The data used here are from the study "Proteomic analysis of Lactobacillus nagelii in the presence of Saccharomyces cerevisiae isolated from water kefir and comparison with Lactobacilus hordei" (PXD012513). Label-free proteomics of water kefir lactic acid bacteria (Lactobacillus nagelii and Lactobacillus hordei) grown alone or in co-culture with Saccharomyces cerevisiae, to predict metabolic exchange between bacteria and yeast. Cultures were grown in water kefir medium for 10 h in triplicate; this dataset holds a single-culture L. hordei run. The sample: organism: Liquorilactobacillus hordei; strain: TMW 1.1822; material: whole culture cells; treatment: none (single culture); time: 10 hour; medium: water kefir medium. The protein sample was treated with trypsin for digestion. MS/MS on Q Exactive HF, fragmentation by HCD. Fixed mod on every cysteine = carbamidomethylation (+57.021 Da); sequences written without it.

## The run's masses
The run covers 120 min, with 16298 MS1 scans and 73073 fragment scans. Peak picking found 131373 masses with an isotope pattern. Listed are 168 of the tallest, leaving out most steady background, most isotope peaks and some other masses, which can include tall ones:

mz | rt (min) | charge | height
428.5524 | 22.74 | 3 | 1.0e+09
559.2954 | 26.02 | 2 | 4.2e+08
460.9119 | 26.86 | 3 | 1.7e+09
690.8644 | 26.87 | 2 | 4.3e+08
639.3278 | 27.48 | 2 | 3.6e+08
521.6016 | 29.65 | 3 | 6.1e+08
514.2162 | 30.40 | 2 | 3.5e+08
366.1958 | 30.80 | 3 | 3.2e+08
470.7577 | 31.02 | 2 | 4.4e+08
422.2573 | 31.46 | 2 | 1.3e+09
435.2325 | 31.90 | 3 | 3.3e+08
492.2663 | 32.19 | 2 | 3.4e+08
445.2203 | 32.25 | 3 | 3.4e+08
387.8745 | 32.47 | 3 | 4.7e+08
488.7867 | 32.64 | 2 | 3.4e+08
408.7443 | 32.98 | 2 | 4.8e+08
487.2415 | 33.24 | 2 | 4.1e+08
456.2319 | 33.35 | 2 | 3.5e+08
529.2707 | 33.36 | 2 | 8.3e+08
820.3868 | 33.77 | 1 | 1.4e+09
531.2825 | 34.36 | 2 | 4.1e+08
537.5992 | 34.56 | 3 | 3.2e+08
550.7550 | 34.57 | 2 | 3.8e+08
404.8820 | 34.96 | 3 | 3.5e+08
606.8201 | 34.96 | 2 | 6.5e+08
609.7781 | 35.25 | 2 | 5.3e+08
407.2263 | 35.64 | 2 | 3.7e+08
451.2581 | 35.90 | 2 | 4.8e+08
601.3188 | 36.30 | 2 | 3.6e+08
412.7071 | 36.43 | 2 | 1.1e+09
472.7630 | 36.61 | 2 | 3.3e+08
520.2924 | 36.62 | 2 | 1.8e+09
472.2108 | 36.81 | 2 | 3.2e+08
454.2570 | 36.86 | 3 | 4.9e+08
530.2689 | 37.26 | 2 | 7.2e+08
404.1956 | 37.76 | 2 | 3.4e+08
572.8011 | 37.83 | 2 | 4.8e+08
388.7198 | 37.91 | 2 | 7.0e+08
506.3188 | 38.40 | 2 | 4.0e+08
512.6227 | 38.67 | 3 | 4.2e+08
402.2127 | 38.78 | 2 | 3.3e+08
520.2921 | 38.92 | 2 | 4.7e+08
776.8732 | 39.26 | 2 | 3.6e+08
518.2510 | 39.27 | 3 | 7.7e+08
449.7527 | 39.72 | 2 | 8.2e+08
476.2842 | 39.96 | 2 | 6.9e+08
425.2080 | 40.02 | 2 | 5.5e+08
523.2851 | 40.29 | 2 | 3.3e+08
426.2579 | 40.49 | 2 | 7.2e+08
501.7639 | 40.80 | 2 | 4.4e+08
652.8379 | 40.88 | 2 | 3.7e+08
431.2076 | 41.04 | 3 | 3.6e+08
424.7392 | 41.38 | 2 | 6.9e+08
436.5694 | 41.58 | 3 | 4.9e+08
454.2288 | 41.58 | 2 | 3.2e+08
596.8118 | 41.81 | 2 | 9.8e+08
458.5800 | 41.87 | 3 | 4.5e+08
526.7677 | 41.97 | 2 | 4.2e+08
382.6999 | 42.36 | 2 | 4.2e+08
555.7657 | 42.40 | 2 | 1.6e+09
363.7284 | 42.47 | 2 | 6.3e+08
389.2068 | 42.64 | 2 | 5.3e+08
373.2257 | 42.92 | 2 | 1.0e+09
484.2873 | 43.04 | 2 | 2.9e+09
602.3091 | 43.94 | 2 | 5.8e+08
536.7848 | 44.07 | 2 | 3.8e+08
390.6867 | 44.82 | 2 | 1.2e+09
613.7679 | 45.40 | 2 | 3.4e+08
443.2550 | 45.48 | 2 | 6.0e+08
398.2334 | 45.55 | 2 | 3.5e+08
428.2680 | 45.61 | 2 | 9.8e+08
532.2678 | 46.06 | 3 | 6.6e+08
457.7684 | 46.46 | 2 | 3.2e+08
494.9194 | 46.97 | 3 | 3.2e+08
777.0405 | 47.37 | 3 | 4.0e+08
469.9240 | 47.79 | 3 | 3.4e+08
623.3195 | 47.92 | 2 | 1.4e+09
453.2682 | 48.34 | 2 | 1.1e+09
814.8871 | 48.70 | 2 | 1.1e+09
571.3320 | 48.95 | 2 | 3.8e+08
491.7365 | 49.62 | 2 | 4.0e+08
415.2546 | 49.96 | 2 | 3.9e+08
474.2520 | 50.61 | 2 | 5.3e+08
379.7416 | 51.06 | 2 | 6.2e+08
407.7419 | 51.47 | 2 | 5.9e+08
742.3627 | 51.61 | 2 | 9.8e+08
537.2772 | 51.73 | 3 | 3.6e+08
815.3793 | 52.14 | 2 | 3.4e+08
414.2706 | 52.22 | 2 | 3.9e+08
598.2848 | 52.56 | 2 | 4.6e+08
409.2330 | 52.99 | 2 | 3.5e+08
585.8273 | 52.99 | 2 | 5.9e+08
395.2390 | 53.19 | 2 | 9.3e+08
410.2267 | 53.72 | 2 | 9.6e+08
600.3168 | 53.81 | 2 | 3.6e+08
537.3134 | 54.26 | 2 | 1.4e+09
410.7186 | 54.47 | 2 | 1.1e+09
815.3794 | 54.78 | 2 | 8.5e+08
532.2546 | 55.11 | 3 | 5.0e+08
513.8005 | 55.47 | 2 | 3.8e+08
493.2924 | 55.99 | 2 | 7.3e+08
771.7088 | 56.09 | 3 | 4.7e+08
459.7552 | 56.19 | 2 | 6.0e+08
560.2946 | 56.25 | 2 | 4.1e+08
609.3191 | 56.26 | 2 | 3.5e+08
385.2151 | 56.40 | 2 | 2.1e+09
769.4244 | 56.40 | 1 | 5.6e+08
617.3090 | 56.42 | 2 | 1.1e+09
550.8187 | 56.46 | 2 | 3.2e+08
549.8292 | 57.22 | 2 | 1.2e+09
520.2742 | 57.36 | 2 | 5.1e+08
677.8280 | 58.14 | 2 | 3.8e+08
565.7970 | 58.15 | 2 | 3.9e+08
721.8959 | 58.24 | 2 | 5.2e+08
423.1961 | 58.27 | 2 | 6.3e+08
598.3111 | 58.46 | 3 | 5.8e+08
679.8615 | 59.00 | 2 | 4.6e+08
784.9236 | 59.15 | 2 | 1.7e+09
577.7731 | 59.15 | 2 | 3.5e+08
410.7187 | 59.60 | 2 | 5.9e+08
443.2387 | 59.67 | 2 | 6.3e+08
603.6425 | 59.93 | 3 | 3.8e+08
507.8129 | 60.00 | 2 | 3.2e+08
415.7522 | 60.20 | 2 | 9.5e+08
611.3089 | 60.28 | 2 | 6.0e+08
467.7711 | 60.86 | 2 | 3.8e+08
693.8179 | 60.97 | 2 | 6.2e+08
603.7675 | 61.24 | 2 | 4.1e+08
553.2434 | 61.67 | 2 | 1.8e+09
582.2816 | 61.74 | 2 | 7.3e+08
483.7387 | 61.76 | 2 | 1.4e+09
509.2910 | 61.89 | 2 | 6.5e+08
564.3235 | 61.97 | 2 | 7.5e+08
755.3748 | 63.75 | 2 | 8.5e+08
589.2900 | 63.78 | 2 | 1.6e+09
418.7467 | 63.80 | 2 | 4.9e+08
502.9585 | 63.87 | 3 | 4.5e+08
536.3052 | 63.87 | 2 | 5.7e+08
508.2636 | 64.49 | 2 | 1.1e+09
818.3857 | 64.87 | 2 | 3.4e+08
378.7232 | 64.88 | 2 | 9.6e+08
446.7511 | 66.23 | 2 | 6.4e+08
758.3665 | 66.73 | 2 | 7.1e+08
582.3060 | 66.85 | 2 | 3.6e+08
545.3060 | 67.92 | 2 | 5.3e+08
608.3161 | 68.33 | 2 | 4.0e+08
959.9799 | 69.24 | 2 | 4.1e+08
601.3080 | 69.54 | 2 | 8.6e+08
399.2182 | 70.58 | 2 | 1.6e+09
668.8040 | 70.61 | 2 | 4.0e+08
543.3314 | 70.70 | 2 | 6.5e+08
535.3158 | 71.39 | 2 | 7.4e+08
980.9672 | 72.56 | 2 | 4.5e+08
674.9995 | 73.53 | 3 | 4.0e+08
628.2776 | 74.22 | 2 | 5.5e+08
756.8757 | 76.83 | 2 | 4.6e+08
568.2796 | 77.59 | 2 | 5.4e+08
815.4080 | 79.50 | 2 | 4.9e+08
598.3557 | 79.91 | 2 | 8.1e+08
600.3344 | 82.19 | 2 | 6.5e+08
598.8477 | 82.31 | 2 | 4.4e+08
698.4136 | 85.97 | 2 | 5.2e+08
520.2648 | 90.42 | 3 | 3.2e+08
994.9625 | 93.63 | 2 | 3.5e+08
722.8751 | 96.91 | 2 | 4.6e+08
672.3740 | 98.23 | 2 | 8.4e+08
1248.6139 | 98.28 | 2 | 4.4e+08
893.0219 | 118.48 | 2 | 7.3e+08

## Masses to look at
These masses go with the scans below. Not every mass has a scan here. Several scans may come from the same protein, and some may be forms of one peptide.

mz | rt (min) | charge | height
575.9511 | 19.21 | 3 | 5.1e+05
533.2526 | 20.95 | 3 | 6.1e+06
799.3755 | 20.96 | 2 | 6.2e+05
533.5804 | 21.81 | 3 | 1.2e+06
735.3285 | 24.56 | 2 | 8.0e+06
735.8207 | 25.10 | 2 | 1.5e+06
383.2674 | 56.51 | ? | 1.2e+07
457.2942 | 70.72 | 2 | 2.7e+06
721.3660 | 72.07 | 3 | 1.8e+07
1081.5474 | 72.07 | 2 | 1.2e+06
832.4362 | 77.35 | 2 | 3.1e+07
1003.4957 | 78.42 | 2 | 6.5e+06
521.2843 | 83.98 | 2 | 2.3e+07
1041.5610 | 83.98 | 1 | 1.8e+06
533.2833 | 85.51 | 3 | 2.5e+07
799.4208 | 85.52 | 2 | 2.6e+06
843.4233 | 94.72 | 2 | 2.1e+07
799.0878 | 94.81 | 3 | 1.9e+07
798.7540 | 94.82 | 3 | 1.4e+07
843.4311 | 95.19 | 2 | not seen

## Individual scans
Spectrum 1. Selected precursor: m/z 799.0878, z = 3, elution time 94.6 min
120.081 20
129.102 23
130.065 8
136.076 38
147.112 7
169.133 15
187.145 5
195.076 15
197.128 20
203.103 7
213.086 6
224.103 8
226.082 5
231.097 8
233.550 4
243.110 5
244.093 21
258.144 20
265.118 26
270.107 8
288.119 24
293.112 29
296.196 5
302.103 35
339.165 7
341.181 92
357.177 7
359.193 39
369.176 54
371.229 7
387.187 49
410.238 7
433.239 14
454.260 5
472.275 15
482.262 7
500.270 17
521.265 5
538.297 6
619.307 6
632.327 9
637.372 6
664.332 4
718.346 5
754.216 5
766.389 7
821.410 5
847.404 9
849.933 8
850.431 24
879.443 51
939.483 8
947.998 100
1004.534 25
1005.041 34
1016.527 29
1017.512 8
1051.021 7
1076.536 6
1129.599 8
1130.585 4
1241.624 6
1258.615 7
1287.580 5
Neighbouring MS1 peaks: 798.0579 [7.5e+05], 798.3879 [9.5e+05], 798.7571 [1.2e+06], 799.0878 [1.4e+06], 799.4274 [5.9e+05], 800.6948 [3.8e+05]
Candidates, best first:
1) ETGVLPVVNQVELHPYWSQAK as its M+1 isotope, probability 99%
From: 2,5-diketo-D-gluconic acid reductase (BSQ49_02415, A0A3Q8C8T7, Liquorilactobacillus hordei)
Interpreted peaks: y1-H2O (129.10); immonium Y (136.08); y1 (147.11); int(PV-CO) (169.13); int(PV) (197.13); a2 (203.10); b2-H2O (213.09); b2 (231.10); int(NQ) (243.11); int(TGV) (258.14); b3-H2O (270.11); b3 (288.12); int(PVV) (296.20); int(QVE-H2O) (339.17); int(QVE) (357.18); a4 (359.19); b4-H2O (369.18); int(TGVL) (371.23); b4 (387.19); int(PVVN) (410.24); y4 (433.24); a5 (472.28); b5-H2O (482.26); b5 (500.27); int(PVVNQ) (538.30); y14++ (849.93); y14++ isotope (850.43); y7 (879.44); y16-NH3++ (939.48); y16++ (948.00); y17++ (1004.53); y17++ isotope (1005.04); b18-NH3++ (1016.53); y10 (1258.62)

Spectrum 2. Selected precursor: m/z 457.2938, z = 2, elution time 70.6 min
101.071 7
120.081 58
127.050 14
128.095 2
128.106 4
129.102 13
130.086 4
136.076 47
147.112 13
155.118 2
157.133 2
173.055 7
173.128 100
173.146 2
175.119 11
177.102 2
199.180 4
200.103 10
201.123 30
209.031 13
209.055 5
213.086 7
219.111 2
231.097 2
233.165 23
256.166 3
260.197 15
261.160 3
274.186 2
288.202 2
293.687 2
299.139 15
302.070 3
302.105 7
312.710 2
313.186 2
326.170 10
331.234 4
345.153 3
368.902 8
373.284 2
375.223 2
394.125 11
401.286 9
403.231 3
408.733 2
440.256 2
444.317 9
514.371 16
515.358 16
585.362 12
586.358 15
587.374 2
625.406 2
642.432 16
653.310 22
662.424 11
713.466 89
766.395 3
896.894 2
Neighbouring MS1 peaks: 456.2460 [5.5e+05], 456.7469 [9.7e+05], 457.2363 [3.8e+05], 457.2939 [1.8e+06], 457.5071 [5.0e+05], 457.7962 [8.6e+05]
Candidates, best first:
1) SIAQIILR, probability 99%
From: 2,5-diketo-D-gluconic acid reductase (BSQ49_02415, A0A3Q8C8T7, Liquorilactobacillus hordei)
Interpreted peaks: immonium Q (101.07); a2 (173.13); y1 (175.12); b2 (201.12); y2 (288.20); int(IAQ) (313.19); y3 (401.29); y4 (514.37); y5-NH3 (625.41); y5 (642.43); y6 (713.47)

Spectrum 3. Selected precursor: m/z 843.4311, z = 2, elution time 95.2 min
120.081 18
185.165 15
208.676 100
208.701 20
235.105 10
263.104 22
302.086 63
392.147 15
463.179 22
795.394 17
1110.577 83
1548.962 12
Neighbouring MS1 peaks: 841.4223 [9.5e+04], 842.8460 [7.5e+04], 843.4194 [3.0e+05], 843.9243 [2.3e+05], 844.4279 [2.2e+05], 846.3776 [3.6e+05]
Candidates, best first:
1) FDEAITTIQESLYR, probability 85%
From: 2,5-diketo-D-gluconic acid reductase (BSQ49_02415, A0A3Q8C8T7, Liquorilactobacillus hordei)
Interpreted peaks: immonium F (120.08); a2 (235.11); b2 (263.10); b3 (392.15); b4 (463.18); y6 (795.39); y9 (1110.58)

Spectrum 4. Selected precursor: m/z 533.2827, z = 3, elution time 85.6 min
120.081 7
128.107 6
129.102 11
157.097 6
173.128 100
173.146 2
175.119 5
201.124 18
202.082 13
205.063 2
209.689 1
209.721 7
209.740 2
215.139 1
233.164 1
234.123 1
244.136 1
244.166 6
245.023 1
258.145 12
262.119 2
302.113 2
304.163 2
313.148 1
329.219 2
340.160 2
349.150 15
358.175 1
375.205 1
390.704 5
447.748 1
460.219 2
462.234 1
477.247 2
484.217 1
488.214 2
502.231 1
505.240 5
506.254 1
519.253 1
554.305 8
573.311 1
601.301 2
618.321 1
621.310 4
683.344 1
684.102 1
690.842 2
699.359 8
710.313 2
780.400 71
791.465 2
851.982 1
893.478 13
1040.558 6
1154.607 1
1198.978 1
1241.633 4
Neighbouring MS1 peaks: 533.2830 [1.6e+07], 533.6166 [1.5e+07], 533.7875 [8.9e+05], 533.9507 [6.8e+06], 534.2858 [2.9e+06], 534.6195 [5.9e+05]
Candidates, best first:
1) SIGVSNFLPEHLER, probability 99%
From: 2,5-diketo-D-gluconic acid reductase (BSQ49_02415, A0A3Q8C8T7, Liquorilactobacillus hordei)
Interpreted peaks: immonium F (120.08); int(GV-CO) (129.10); int(GV) (157.10); a2 (173.13); y1 (175.12); b2 (201.12); int(SN) (202.08); int(NF-CO) (234.12); b3 (258.15); int(NF) (262.12); y2 (304.16); int(SNF) (349.15); int(GVSN) (358.18); int(NFL) (375.21); y6++ (390.70); int(SNFL) (462.23); int(LPEH) (477.25); y4 (554.31); y10++ (621.31); y5 (683.34); y12-NH3++ (690.84); y12++ (699.36); y6 (780.40); y7 (893.48); y8 (1040.56); y9 (1154.61); y10 (1241.63)

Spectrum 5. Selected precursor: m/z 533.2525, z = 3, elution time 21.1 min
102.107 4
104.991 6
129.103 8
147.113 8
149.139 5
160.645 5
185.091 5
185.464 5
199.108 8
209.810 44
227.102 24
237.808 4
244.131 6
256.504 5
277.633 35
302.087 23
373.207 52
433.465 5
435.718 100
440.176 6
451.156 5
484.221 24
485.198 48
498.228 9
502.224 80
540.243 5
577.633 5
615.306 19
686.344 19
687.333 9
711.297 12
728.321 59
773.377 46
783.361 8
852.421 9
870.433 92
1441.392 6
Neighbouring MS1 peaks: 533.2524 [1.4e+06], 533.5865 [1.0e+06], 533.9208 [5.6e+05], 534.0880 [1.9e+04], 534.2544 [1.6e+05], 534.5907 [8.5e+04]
Candidates, best first:
1) KDSNGPEPSANQPEK, probability 99%
From: 2,5-diketo-D-gluconic acid reductase (BSQ49_02415, A0A3Q8C8T7, Liquorilactobacillus hordei)
Interpreted peaks: y1-H2O (129.10); y1 (147.11); int(PS) (185.09); b2-NH3 (227.10); b2 (244.13); y3 (373.21); y8++ (435.72); b5-H2O (484.22); b5-NH3 (485.20); int(PSANQ) (498.23); b5 (502.22); b11-H2O++ (540.24); y5 (615.31); y6 (686.34); b7-NH3 (711.30); b7 (728.32); y7 (773.38); y8-H2O (852.42); y8 (870.43)

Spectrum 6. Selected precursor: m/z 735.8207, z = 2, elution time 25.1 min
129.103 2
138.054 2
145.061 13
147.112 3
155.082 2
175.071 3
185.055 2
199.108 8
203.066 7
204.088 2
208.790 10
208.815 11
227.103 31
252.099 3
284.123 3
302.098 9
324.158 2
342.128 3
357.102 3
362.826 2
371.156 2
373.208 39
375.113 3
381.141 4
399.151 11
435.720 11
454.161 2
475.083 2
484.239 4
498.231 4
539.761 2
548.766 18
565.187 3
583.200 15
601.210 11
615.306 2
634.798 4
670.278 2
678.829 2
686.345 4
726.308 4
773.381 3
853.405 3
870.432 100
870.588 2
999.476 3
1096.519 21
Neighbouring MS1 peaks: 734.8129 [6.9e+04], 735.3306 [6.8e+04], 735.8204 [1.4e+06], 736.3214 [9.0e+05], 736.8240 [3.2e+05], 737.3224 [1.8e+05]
Against scan 5, this peptide measures about 127.11 Da lighter. Shared peaks include scan 5's y1, y3, y5, y6, y7, y8 and y8++. Moved by the same mass: that scan's b5 to 375.11 (b4 here), b7 to 601.21 (b6 here).
Candidates, best first:
1) DSN[Deamidated]GPEPSANQPEK, probability 98%
From: 2,5-diketo-D-gluconic acid reductase (BSQ49_02415, A0A3Q8C8T7, Liquorilactobacillus hordei)
Interpreted peaks: y1-H2O (129.10); y1 (147.11); int(GP) (155.08); a2 (175.07); b2-H2O (185.06); int(PE-CO) (199.11); b2 (203.07); int(PE) (227.10); int(GPE) (284.12); int(PEP) (324.16); b4-H2O (357.10); y3 (373.21); b4 (375.11); int(N[Deamidated]GPE) (399.15); y8++ (435.72); b5-H2O (454.16); y4-NH3 (484.24); int(PSANQ) (498.23); y10-H2O++ (539.76); y10++ (548.77); b6-H2O (583.20); b6 (601.21); y5 (615.31); y12++ (634.80); y6 (686.35); y7 (773.38); y8-NH3 (853.41); y8 (870.43); y9 (999.48); y10 (1096.52)

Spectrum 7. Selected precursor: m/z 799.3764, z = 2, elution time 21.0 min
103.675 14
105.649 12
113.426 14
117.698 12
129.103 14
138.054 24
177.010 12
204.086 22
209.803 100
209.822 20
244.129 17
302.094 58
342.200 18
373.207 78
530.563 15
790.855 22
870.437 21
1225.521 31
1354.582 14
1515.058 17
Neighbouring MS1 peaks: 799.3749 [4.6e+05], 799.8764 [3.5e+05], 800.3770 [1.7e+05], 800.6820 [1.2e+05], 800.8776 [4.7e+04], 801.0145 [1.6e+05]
The same neutral mass as scan 5, in a different charge state and at about the same time. Recurring here: that scan's b2, y3 and y8.
Candidates, best first:
1) KDSNGPEPSANQPEK, probability 60%
From: 2,5-diketo-D-gluconic acid reductase (BSQ49_02415, A0A3Q8C8T7, Liquorilactobacillus hordei), if the peptide is right
Interpreted peaks: y1-H2O (129.10); b2 (244.13); y3 (373.21); parent-NH3++ (790.86); y8 (870.44); b12 (1225.52)

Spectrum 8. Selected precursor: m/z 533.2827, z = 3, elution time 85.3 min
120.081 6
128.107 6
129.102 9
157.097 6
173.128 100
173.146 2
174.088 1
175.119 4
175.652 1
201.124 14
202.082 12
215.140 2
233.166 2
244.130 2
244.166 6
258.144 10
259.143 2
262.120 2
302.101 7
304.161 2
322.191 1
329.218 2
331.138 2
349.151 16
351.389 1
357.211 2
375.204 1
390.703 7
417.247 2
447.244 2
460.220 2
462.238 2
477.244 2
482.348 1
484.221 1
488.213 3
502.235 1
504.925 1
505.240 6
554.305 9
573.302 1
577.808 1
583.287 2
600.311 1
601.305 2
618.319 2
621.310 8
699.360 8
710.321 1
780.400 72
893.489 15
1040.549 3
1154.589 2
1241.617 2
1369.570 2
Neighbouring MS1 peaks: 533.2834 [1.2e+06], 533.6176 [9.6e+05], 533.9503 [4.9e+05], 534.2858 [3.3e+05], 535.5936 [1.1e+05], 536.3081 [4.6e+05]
Same precursor as scan 4 and at about the same time. The peaks in common include scan 4's y6, y6++, y7, y8, y9, y10, y10++ and y12++.
Candidates, best first:
1) SIGVSNFLPEHLER, probability 99%
From: 2,5-diketo-D-gluconic acid reductase (BSQ49_02415, A0A3Q8C8T7, Liquorilactobacillus hordei)
Interpreted peaks: immonium F (120.08); int(GV-CO) (129.10); int(GV) (157.10); a2 (173.13); int(SN-CO) (174.09); y1 (175.12); b2 (201.12); int(SN) (202.08); int(GVS) (244.13); b3 (258.14); int(NF) (262.12); y2 (304.16); a4 (329.22); int(SNF-H2O) (331.14); int(SNF) (349.15); b4 (357.21); int(NFL) (375.20); y6++ (390.70); y3 (417.25); y7++ (447.24); int(LPEH) (477.24); y4 (554.31); y9++ (577.81); y10++ (621.31); y12++ (699.36); y6 (780.40); y7 (893.49); y8 (1040.55); y9 (1154.59); y10 (1241.62)

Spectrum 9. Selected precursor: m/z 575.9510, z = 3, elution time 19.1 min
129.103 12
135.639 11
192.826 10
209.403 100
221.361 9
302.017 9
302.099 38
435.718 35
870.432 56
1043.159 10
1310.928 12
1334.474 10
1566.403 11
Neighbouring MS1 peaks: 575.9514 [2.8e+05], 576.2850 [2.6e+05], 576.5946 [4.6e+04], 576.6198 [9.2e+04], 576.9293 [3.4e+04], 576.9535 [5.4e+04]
Candidates, best first:
1) KKDSNGPEPSANQPEK, probability 60%
From: 2,5-diketo-D-gluconic acid reductase (BSQ49_02415, A0A3Q8C8T7, Liquorilactobacillus hordei), if the peptide is right
Interpreted peaks: b2++ (129.10); y8++ (435.72); y8 (870.43)

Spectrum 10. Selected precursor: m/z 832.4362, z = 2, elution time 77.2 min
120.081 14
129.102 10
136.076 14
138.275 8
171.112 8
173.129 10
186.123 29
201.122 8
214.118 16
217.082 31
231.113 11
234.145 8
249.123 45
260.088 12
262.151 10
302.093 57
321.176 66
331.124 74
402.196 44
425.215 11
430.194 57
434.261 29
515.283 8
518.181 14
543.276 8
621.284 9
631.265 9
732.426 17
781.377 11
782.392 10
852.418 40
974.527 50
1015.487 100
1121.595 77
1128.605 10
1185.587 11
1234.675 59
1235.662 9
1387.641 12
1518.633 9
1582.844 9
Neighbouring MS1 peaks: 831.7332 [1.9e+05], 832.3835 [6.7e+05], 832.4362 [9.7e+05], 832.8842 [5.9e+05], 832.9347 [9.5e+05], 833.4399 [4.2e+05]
Candidates, best first:
1) SENVLFNQGQIISSK, probability 99%
From: 2,5-diketo-D-gluconic acid reductase (BSQ49_02415, A0A3Q8C8T7, Liquorilactobacillus hordei)
Interpreted peaks: immonium F (120.08); y1-H2O (129.10); int(IS-CO) (173.13); int(NV-CO) (186.12); int(IS) (201.12); int(NV) (214.12); b2 (217.08); y2 (234.15); y3 (321.18); b3 (331.12); a4 (402.20); b4 (430.19); y4 (434.26); a5 (515.28); b5 (543.28); y7 (732.43); y9 (974.53); y10 (1121.60); y11 (1234.68)
Apparently also in the isolation window: EFSDGIYANEIYSR (2+, m/z 832.38): y2 (262.15); y3 (425.22); y7 (852.42); y8 (1015.49); y10 (1185.59); y12 (1387.64)

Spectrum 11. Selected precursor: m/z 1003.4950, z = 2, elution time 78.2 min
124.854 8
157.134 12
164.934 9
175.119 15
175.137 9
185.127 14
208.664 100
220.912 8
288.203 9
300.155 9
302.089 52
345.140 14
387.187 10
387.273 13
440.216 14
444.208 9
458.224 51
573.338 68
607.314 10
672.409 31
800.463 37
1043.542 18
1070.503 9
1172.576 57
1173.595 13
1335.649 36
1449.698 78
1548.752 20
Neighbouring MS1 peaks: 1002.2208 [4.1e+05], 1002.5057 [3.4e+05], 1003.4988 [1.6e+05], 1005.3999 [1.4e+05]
Candidates, best first:
1) ALDSAVNYENEGAVGEVIR, probability 99%
From: 2,5-diketo-D-gluconic acid reductase (BSQ49_02415, A0A3Q8C8T7, Liquorilactobacillus hordei)
Interpreted peaks: a2 (157.13); y1 (175.12); b2 (185.13); y2 (288.20); b3 (300.16); b4 (387.19); y3 (387.27); b5-H2O (440.22); b5 (458.22); y5 (573.34); y6 (672.41); y8 (800.46); y10 (1043.54); y11 (1172.58); y12 (1335.65); y13 (1449.70); y14 (1548.75)

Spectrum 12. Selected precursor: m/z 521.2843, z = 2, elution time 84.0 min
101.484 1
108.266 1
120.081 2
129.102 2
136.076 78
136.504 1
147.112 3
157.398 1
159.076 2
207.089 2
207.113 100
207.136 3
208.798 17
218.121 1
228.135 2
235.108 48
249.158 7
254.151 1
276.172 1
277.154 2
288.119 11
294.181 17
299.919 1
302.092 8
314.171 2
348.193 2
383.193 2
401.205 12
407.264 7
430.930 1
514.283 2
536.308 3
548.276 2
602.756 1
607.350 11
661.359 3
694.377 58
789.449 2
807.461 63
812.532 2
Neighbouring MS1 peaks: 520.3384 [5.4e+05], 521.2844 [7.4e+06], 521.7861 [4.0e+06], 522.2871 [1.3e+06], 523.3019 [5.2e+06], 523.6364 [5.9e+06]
Candidates, best first:
1) AYLSAELFK, probability 99%
From: 2,5-diketo-D-gluconic acid reductase (BSQ49_02415, A0A3Q8C8T7, Liquorilactobacillus hordei)
Interpreted peaks: immonium F (120.08); y1-H2O (129.10); immonium Y (136.08); y1 (147.11); int(SA) (159.08); a2 (207.11); b2 (235.11); y2-H2O (276.17); y2-NH3 (277.15); int(SAE) (288.12); y2 (294.18); int(AEL) (314.17); b3 (348.19); int(LSAE) (401.21); y3 (407.26); y4 (536.31); y5 (607.35); y6 (694.38); y7-H2O (789.45); y7 (807.46)

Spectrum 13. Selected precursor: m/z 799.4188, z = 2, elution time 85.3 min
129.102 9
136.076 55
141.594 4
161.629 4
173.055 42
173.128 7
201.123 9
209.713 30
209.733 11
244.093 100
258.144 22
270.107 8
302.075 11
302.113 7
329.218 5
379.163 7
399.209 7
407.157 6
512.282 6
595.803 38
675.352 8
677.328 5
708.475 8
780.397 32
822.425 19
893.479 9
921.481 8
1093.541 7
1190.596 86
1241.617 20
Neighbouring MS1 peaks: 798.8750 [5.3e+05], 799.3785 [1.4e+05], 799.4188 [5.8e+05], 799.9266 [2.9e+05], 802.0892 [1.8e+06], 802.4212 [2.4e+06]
The same neutral mass as scan 4, at another charge and at about the same time. Shared peaks include scan 4's b2, b3, y6, y7 and y10.
Candidates, best first:
1) SIGVSNFLPEHLER, probability 90%
From: 2,5-diketo-D-gluconic acid reductase (BSQ49_02415, A0A3Q8C8T7, Liquorilactobacillus hordei)
Interpreted peaks: a2 (173.13); b2 (201.12); b3 (258.14); y6 (780.40); y7 (893.48); y10 (1241.62)

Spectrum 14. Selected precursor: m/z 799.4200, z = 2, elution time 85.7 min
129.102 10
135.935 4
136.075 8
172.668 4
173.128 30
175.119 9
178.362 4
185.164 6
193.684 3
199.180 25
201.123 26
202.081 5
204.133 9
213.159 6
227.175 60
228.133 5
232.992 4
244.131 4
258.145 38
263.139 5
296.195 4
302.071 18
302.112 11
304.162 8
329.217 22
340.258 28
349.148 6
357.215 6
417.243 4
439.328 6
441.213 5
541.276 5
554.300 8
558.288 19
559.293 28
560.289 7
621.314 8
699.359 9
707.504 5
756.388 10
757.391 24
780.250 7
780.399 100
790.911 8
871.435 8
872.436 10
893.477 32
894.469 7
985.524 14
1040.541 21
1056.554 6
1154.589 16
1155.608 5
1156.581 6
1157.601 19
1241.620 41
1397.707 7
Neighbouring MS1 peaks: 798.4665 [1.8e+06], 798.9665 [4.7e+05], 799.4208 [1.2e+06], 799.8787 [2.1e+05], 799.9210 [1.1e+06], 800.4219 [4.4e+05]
The same neutral mass as scan 4, in a different charge state and at about the same time. The peaks in common include that scan's y4, y6, y7, y8, y9, y10, y10++ and y12++.
Candidates, best first:
1) SIGVSNFLPEHLER, probability 99%
From: 2,5-diketo-D-gluconic acid reductase (BSQ49_02415, A0A3Q8C8T7, Liquorilactobacillus hordei)
Interpreted peaks: a2 (173.13); y1 (175.12); b2 (201.12); int(SN) (202.08); b3 (258.15); y2 (304.16); a4 (329.22); int(SNF) (349.15); b4 (357.22); y3 (417.24); y4 (554.30); b6 (558.29); y10++ (621.31); y12++ (699.36); y6 (780.40); parent-NH3++ (790.91); y7 (893.48); y8 (1040.54); y9 (1154.59); y10 (1241.62); y12 (1397.71)

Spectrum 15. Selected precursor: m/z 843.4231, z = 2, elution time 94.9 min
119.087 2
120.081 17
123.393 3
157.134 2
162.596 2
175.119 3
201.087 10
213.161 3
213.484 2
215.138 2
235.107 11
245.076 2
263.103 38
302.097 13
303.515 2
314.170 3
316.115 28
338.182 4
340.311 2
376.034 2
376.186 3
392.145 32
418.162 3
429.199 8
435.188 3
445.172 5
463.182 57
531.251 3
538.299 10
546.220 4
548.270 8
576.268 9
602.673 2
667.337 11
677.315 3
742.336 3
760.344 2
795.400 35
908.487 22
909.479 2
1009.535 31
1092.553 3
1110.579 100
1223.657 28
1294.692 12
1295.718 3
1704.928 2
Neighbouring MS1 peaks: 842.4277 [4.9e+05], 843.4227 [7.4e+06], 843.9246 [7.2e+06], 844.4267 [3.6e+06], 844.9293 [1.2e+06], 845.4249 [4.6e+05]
The same precursor as scan 3 and at about the same time. Recurring here: that scan's b2, b3, b4, y6 and y9.
Candidates, best first:
1) FDEAITTIQESLYR, probability 99%
From: 2,5-diketo-D-gluconic acid reductase (BSQ49_02415, A0A3Q8C8T7, Liquorilactobacillus hordei)
Interpreted peaks: immonium F (120.08); y1 (175.12); int(EA) (201.09); int(IT) (215.14); a2 (235.11); int(DE) (245.08); b2 (263.10); int(EAI) (314.17); int(DEA) (316.12); y2 (338.18); b3 (392.15); int(DEAI) (429.20); a4 (435.19); b4-H2O (445.17); b4 (463.18); y4 (538.30); a5 (548.27); b5 (576.27); y5 (667.34); b6 (677.32); b7-H2O (760.34); y6 (795.40); y7 (908.49); y8 (1009.54); y9 (1110.58); y10 (1223.66); y11 (1294.69)

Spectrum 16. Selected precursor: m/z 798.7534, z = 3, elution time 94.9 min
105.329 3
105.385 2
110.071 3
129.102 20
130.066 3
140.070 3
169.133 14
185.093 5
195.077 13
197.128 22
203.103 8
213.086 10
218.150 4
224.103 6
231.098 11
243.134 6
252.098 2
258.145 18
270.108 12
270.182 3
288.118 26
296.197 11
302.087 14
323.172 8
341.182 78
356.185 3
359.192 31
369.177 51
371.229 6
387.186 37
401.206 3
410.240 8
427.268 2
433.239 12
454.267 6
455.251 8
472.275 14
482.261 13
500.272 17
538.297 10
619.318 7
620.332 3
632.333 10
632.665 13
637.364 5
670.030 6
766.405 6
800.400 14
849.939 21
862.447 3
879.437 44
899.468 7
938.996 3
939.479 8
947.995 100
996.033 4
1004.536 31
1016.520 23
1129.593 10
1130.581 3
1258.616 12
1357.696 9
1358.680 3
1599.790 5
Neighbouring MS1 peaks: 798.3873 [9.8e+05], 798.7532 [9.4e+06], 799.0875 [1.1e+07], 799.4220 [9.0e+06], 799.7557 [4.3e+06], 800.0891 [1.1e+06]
Candidates, best first:
1) ETGVLPVVNQVELHPYWSQAK, probability 99%
From: 2,5-diketo-D-gluconic acid reductase (BSQ49_02415, A0A3Q8C8T7, Liquorilactobacillus hordei)
Interpreted peaks: immonium H (110.07); y1-H2O (129.10); int(PV-CO) (169.13); int(PV) (197.13); a2 (203.10); b2-H2O (213.09); y2 (218.15); b2 (231.10); int(EL) (243.13); int(TGV) (258.15); b3-H2O (270.11); int(GVL) (270.18); b3 (288.12); int(PVV) (296.20); a4 (359.19); b4-H2O (369.18); int(TGVL) (371.23); b4 (387.19); int(PVVN) (410.24); y4 (433.24); a5 (472.28); b5-H2O (482.26); b5 (500.27); int(PVVNQ) (538.30); y5 (619.32); int(PVVNQV) (637.36); y13++ (800.40); y14++ (849.94); y7 (879.44); y15++ (899.47); y16-H2O++ (939.00); y16-NH3++ (939.48); y16++ (948.00); y17-NH3++ (996.03); y17++ (1004.54); b18-NH3++ (1016.52); y9 (1129.59); y10 (1258.62); y11 (1357.70); y13 (1599.79)

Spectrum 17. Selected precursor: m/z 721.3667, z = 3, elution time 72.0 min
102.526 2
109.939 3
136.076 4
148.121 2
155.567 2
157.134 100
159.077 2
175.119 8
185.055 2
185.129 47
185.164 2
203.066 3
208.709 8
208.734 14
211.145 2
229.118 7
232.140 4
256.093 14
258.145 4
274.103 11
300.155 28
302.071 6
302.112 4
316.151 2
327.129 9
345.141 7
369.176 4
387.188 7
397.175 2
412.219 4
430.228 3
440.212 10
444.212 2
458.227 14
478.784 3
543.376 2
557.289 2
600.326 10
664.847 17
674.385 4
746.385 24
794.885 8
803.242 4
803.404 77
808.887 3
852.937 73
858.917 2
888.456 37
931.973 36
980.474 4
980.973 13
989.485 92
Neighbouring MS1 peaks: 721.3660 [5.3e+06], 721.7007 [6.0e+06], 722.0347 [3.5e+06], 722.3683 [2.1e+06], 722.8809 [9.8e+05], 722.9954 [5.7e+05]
Against scan 11, the neutral mass is about 156.10 Da heavier. Recurring here: scan 11's b2, b3, b4, b5 and y1. Shifted by that mass: scan 11's y3 to 543.38 (y4 here).
Candidates, best first:
1) ALDSAVNYENEGAVGEVIRR, probability 99%
From: 2,5-diketo-D-gluconic acid reductase (BSQ49_02415, A0A3Q8C8T7, Liquorilactobacillus hordei)
Interpreted peaks: immonium Y (136.08); a2 (157.13); int(SA) (159.08); y1 (175.12); int(DS-H2O) (185.06); b2 (185.13); int(DS) (203.07); int(LD) (229.12); int(DSA-H2O) (256.09); int(SAV) (258.15); int(DSA) (274.10); b3 (300.16); int(LDS) (316.15); b4-H2O (369.18); b4 (387.19); a5 (430.23); b5-H2O (440.21); b5 (458.23); y9++ (478.78); y4 (543.38); b6 (557.29); y11++ (600.33); y12++ (664.85); y13++ (746.39); y14-NH3++ (794.89); y14++ (803.40); y15++ (852.94); y16++ (888.46); y17++ (931.97); y18-H2O++ (980.47); y18-NH3++ (980.97); y18++ (989.49)

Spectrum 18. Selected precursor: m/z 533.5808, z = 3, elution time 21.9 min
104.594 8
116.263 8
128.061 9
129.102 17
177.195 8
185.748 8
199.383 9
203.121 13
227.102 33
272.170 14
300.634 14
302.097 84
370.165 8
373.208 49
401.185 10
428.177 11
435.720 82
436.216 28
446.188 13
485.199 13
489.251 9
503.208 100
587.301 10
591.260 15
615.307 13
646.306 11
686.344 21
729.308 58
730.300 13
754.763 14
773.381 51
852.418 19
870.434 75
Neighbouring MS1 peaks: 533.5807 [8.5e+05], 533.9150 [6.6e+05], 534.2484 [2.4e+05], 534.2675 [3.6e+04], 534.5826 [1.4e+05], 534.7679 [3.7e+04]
Against scan 5, the neutral mass is about 0.98 Da heavier. Recurring here: that scan's y3, y5, y6, y7, y8 and y8++. Moved by the same mass: scan 5's b5 to 503.21, b7 to 729.31.
Candidates, best first:
1) KDSN[Deamidated]GPEPSANQPEK, probability 98%
From: 2,5-diketo-D-gluconic acid reductase (BSQ49_02415, A0A3Q8C8T7, Liquorilactobacillus hordei)
Interpreted peaks: y1-H2O (129.10); b2-NH3 (227.10); b6++ (300.63); y3 (373.21); b4-H2O (428.18); y8++ (435.72); b4 (446.19); b5-H2O (485.20); b5 (503.21); y5 (615.31); y6 (686.34); b7 (729.31); y7 (773.38); y8-H2O (852.42); y8 (870.43)

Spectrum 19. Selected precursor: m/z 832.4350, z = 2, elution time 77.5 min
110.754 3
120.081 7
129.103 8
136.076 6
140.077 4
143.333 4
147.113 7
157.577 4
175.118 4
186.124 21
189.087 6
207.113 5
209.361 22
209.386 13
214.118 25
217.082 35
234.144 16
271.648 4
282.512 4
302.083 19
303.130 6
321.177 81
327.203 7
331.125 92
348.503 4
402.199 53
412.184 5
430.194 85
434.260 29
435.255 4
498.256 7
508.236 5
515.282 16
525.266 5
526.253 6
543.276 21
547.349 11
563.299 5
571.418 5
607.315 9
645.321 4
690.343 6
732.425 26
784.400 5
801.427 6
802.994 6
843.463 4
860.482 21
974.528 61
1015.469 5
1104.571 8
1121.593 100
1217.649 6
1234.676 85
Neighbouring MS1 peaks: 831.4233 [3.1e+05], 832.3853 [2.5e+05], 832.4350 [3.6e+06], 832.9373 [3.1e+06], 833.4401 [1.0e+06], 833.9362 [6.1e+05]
The same precursor as scan 10 and at about the same time. The peaks in common include that scan's b5, y2, y3, y4, y7, y9, y10 and y11.
Candidates, best first:
1) SENVLFNQGQIISSK, probability 99%
From: 2,5-diketo-D-gluconic acid reductase (BSQ49_02415, A0A3Q8C8T7, Liquorilactobacillus hordei)
Interpreted peaks: immonium F (120.08); y1-H2O (129.10); y1 (147.11); int(NV-CO) (186.12); a2 (189.09); int(NV) (214.12); b2 (217.08); y2 (234.14); a3 (303.13); y3 (321.18); int(NVL) (327.20); b3 (331.13); a4 (402.20); b4-H2O (412.18); b4 (430.19); y4 (434.26); a5 (515.28); b5-H2O (525.27); b5-NH3 (526.25); b5 (543.28); y5 (547.35); b6 (690.34); y7 (732.43); y8-NH3 (843.46); y8 (860.48); y9 (974.53); y10-NH3 (1104.57); y10 (1121.59); y11-NH3 (1217.65); y11 (1234.68)

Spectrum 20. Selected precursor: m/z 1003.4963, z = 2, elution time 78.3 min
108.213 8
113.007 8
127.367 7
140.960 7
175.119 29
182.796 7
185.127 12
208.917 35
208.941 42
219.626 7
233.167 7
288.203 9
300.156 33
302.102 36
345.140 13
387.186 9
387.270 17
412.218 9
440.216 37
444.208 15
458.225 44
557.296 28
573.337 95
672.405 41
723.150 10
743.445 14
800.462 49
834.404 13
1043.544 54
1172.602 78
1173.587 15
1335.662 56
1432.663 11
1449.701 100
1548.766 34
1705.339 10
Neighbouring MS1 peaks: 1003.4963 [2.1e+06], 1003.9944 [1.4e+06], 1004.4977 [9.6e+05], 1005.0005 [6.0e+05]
Same precursor as scan 11 and at about the same time. The peaks in common include scan 11's y5, y6, y8, y10, y11, y12, y13 and y14.
Candidates, best first:
1) ALDSAVNYENEGAVGEVIR, probability 99%
From: 2,5-diketo-D-gluconic acid reductase (BSQ49_02415, A0A3Q8C8T7, Liquorilactobacillus hordei)
Interpreted peaks: y1 (175.12); b2 (185.13); y2 (288.20); b3 (300.16); b4 (387.19); y3 (387.27); b5-H2O (440.22); b5 (458.23); b6 (557.30); y5 (573.34); y6 (672.41); y7 (743.45); y8 (800.46); b8 (834.40); y10 (1043.54); y11 (1172.60); y12 (1335.66); y13-NH3 (1432.66); y13 (1449.70); y14 (1548.77)

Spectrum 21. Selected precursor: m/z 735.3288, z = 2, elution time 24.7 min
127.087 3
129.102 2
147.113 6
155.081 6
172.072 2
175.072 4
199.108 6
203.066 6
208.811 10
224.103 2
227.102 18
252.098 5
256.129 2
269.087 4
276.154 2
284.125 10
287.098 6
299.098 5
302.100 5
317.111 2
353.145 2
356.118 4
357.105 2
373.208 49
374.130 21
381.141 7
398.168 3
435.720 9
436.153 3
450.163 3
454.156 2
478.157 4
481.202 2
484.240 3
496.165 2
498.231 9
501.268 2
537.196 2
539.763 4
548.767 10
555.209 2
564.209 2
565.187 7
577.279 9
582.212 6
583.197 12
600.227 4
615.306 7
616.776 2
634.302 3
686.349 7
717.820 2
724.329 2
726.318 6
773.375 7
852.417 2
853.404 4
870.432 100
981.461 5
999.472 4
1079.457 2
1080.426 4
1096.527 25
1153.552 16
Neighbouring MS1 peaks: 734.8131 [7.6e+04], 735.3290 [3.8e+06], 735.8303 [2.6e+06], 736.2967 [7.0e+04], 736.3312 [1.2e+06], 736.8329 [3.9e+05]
Relative to scan 6, the neutral mass is about 0.98 Da lighter. Shared peaks include that scan's y5, y6, y7, y8, y8++, y9, y10 and y10++. Shifted by that mass, divided by the ion's charge: scan 6's b4 to 374.13, b6 to 600.23, y12++ to 634.30.
Candidates, best first:
1) DSNGPEPSANQPEK, probability 99%
From: 2,5-diketo-D-gluconic acid reductase (BSQ49_02415, A0A3Q8C8T7, Liquorilactobacillus hordei)
Interpreted peaks: int(GP-CO) (127.09); y1-H2O (129.10); y1 (147.11); int(GP) (155.08); int(NG) (172.07); a2 (175.07); int(PE-CO) (199.11); b2 (203.07); int(PE) (227.10); int(PSA) (256.13); y2 (276.15); int(GPE) (284.13); b3-H2O (299.10); b3 (317.11); b4-H2O (356.12); b4-NH3 (357.11); y3 (373.21); b4 (374.13); int(NGPE) (398.17); y8++ (435.72); b5-NH3 (454.16); y4-NH3 (484.24); int(PSANQ) (498.23); y4 (501.27); y10-H2O++ (539.76); y10++ (548.77); y11++ (577.28); b6-H2O (582.21); b6-NH3 (583.20); b6 (600.23); y5 (615.31); y12++ (634.30); y6 (686.35); parent-H2O++ (726.32); y7 (773.38); y8-H2O (852.42); y8-NH3 (853.40); y8 (870.43); y9-H2O (981.46); y9 (999.47); b11-NH3 (1080.43); y10 (1096.53); y11 (1153.55)

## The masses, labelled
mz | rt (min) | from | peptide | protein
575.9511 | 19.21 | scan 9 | KKDSNGPEPSANQPEK (uncertain) | 2,5-diketo-D-gluconic acid reductase (A0A3Q8C8T7), if the peptide is right
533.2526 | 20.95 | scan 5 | KDSNGPEPSANQPEK | 2,5-diketo-D-gluconic acid reductase (A0A3Q8C8T7)
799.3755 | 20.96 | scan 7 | KDSNGPEPSANQPEK (uncertain) | 2,5-diketo-D-gluconic acid reductase (A0A3Q8C8T7), if the peptide is right
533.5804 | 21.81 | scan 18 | KDSN[Deamidated]GPEPSANQPEK | 2,5-diketo-D-gluconic acid reductase (A0A3Q8C8T7)
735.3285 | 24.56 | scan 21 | DSNGPEPSANQPEK | 2,5-diketo-D-gluconic acid reductase (A0A3Q8C8T7)
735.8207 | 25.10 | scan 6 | DSN[Deamidated]GPEPSANQPEK | 2,5-diketo-D-gluconic acid reductase (A0A3Q8C8T7)
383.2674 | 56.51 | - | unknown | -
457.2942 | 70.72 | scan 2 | SIAQIILR | 2,5-diketo-D-gluconic acid reductase (A0A3Q8C8T7)
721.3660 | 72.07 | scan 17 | ALDSAVNYENEGAVGEVIRR | 2,5-diketo-D-gluconic acid reductase (A0A3Q8C8T7)
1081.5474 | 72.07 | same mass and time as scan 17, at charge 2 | ALDSAVNYENEGAVGEVIRR | 2,5-diketo-D-gluconic acid reductase (A0A3Q8C8T7)
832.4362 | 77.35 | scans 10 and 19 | SENVLFNQGQIISSK | 2,5-diketo-D-gluconic acid reductase (A0A3Q8C8T7)
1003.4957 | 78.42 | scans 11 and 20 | ALDSAVNYENEGAVGEVIR | 2,5-diketo-D-gluconic acid reductase (A0A3Q8C8T7)
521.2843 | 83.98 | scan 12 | AYLSAELFK | 2,5-diketo-D-gluconic acid reductase (A0A3Q8C8T7)
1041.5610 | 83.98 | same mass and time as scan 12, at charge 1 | AYLSAELFK | 2,5-diketo-D-gluconic acid reductase (A0A3Q8C8T7)
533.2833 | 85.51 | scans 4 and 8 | SIGVSNFLPEHLER | 2,5-diketo-D-gluconic acid reductase (A0A3Q8C8T7)
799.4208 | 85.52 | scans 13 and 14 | SIGVSNFLPEHLER | 2,5-diketo-D-gluconic acid reductase (A0A3Q8C8T7)
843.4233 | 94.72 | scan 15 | FDEAITTIQESLYR | 2,5-diketo-D-gluconic acid reductase (A0A3Q8C8T7)
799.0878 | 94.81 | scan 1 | ETGVLPVVNQVELHPYWSQAK as its M+1 isotope | 2,5-diketo-D-gluconic acid reductase (A0A3Q8C8T7)
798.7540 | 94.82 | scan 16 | ETGVLPVVNQVELHPYWSQAK | 2,5-diketo-D-gluconic acid reductase (A0A3Q8C8T7)
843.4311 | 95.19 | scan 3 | FDEAITTIQESLYR | 2,5-diketo-D-gluconic acid reductase (A0A3Q8C8T7)

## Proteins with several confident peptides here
- Scans 1, 2, 3, 4, 5, 6, 8, 10, 11, 12, 13, 14, 15, 16, 17, 18, 19, 20 and 21: 10 peptides of 2,5-diketo-D-gluconic acid reductase (BSQ49_02415, A0A3Q8C8T7, Liquorilactobacillus hordei). These scans cover residues 2-16, 22-30, 32-46, 84-103, 124-137, 176-189, 193-213 and 253-260 of its 319 residues. Scans 7 and 9 may belong here too.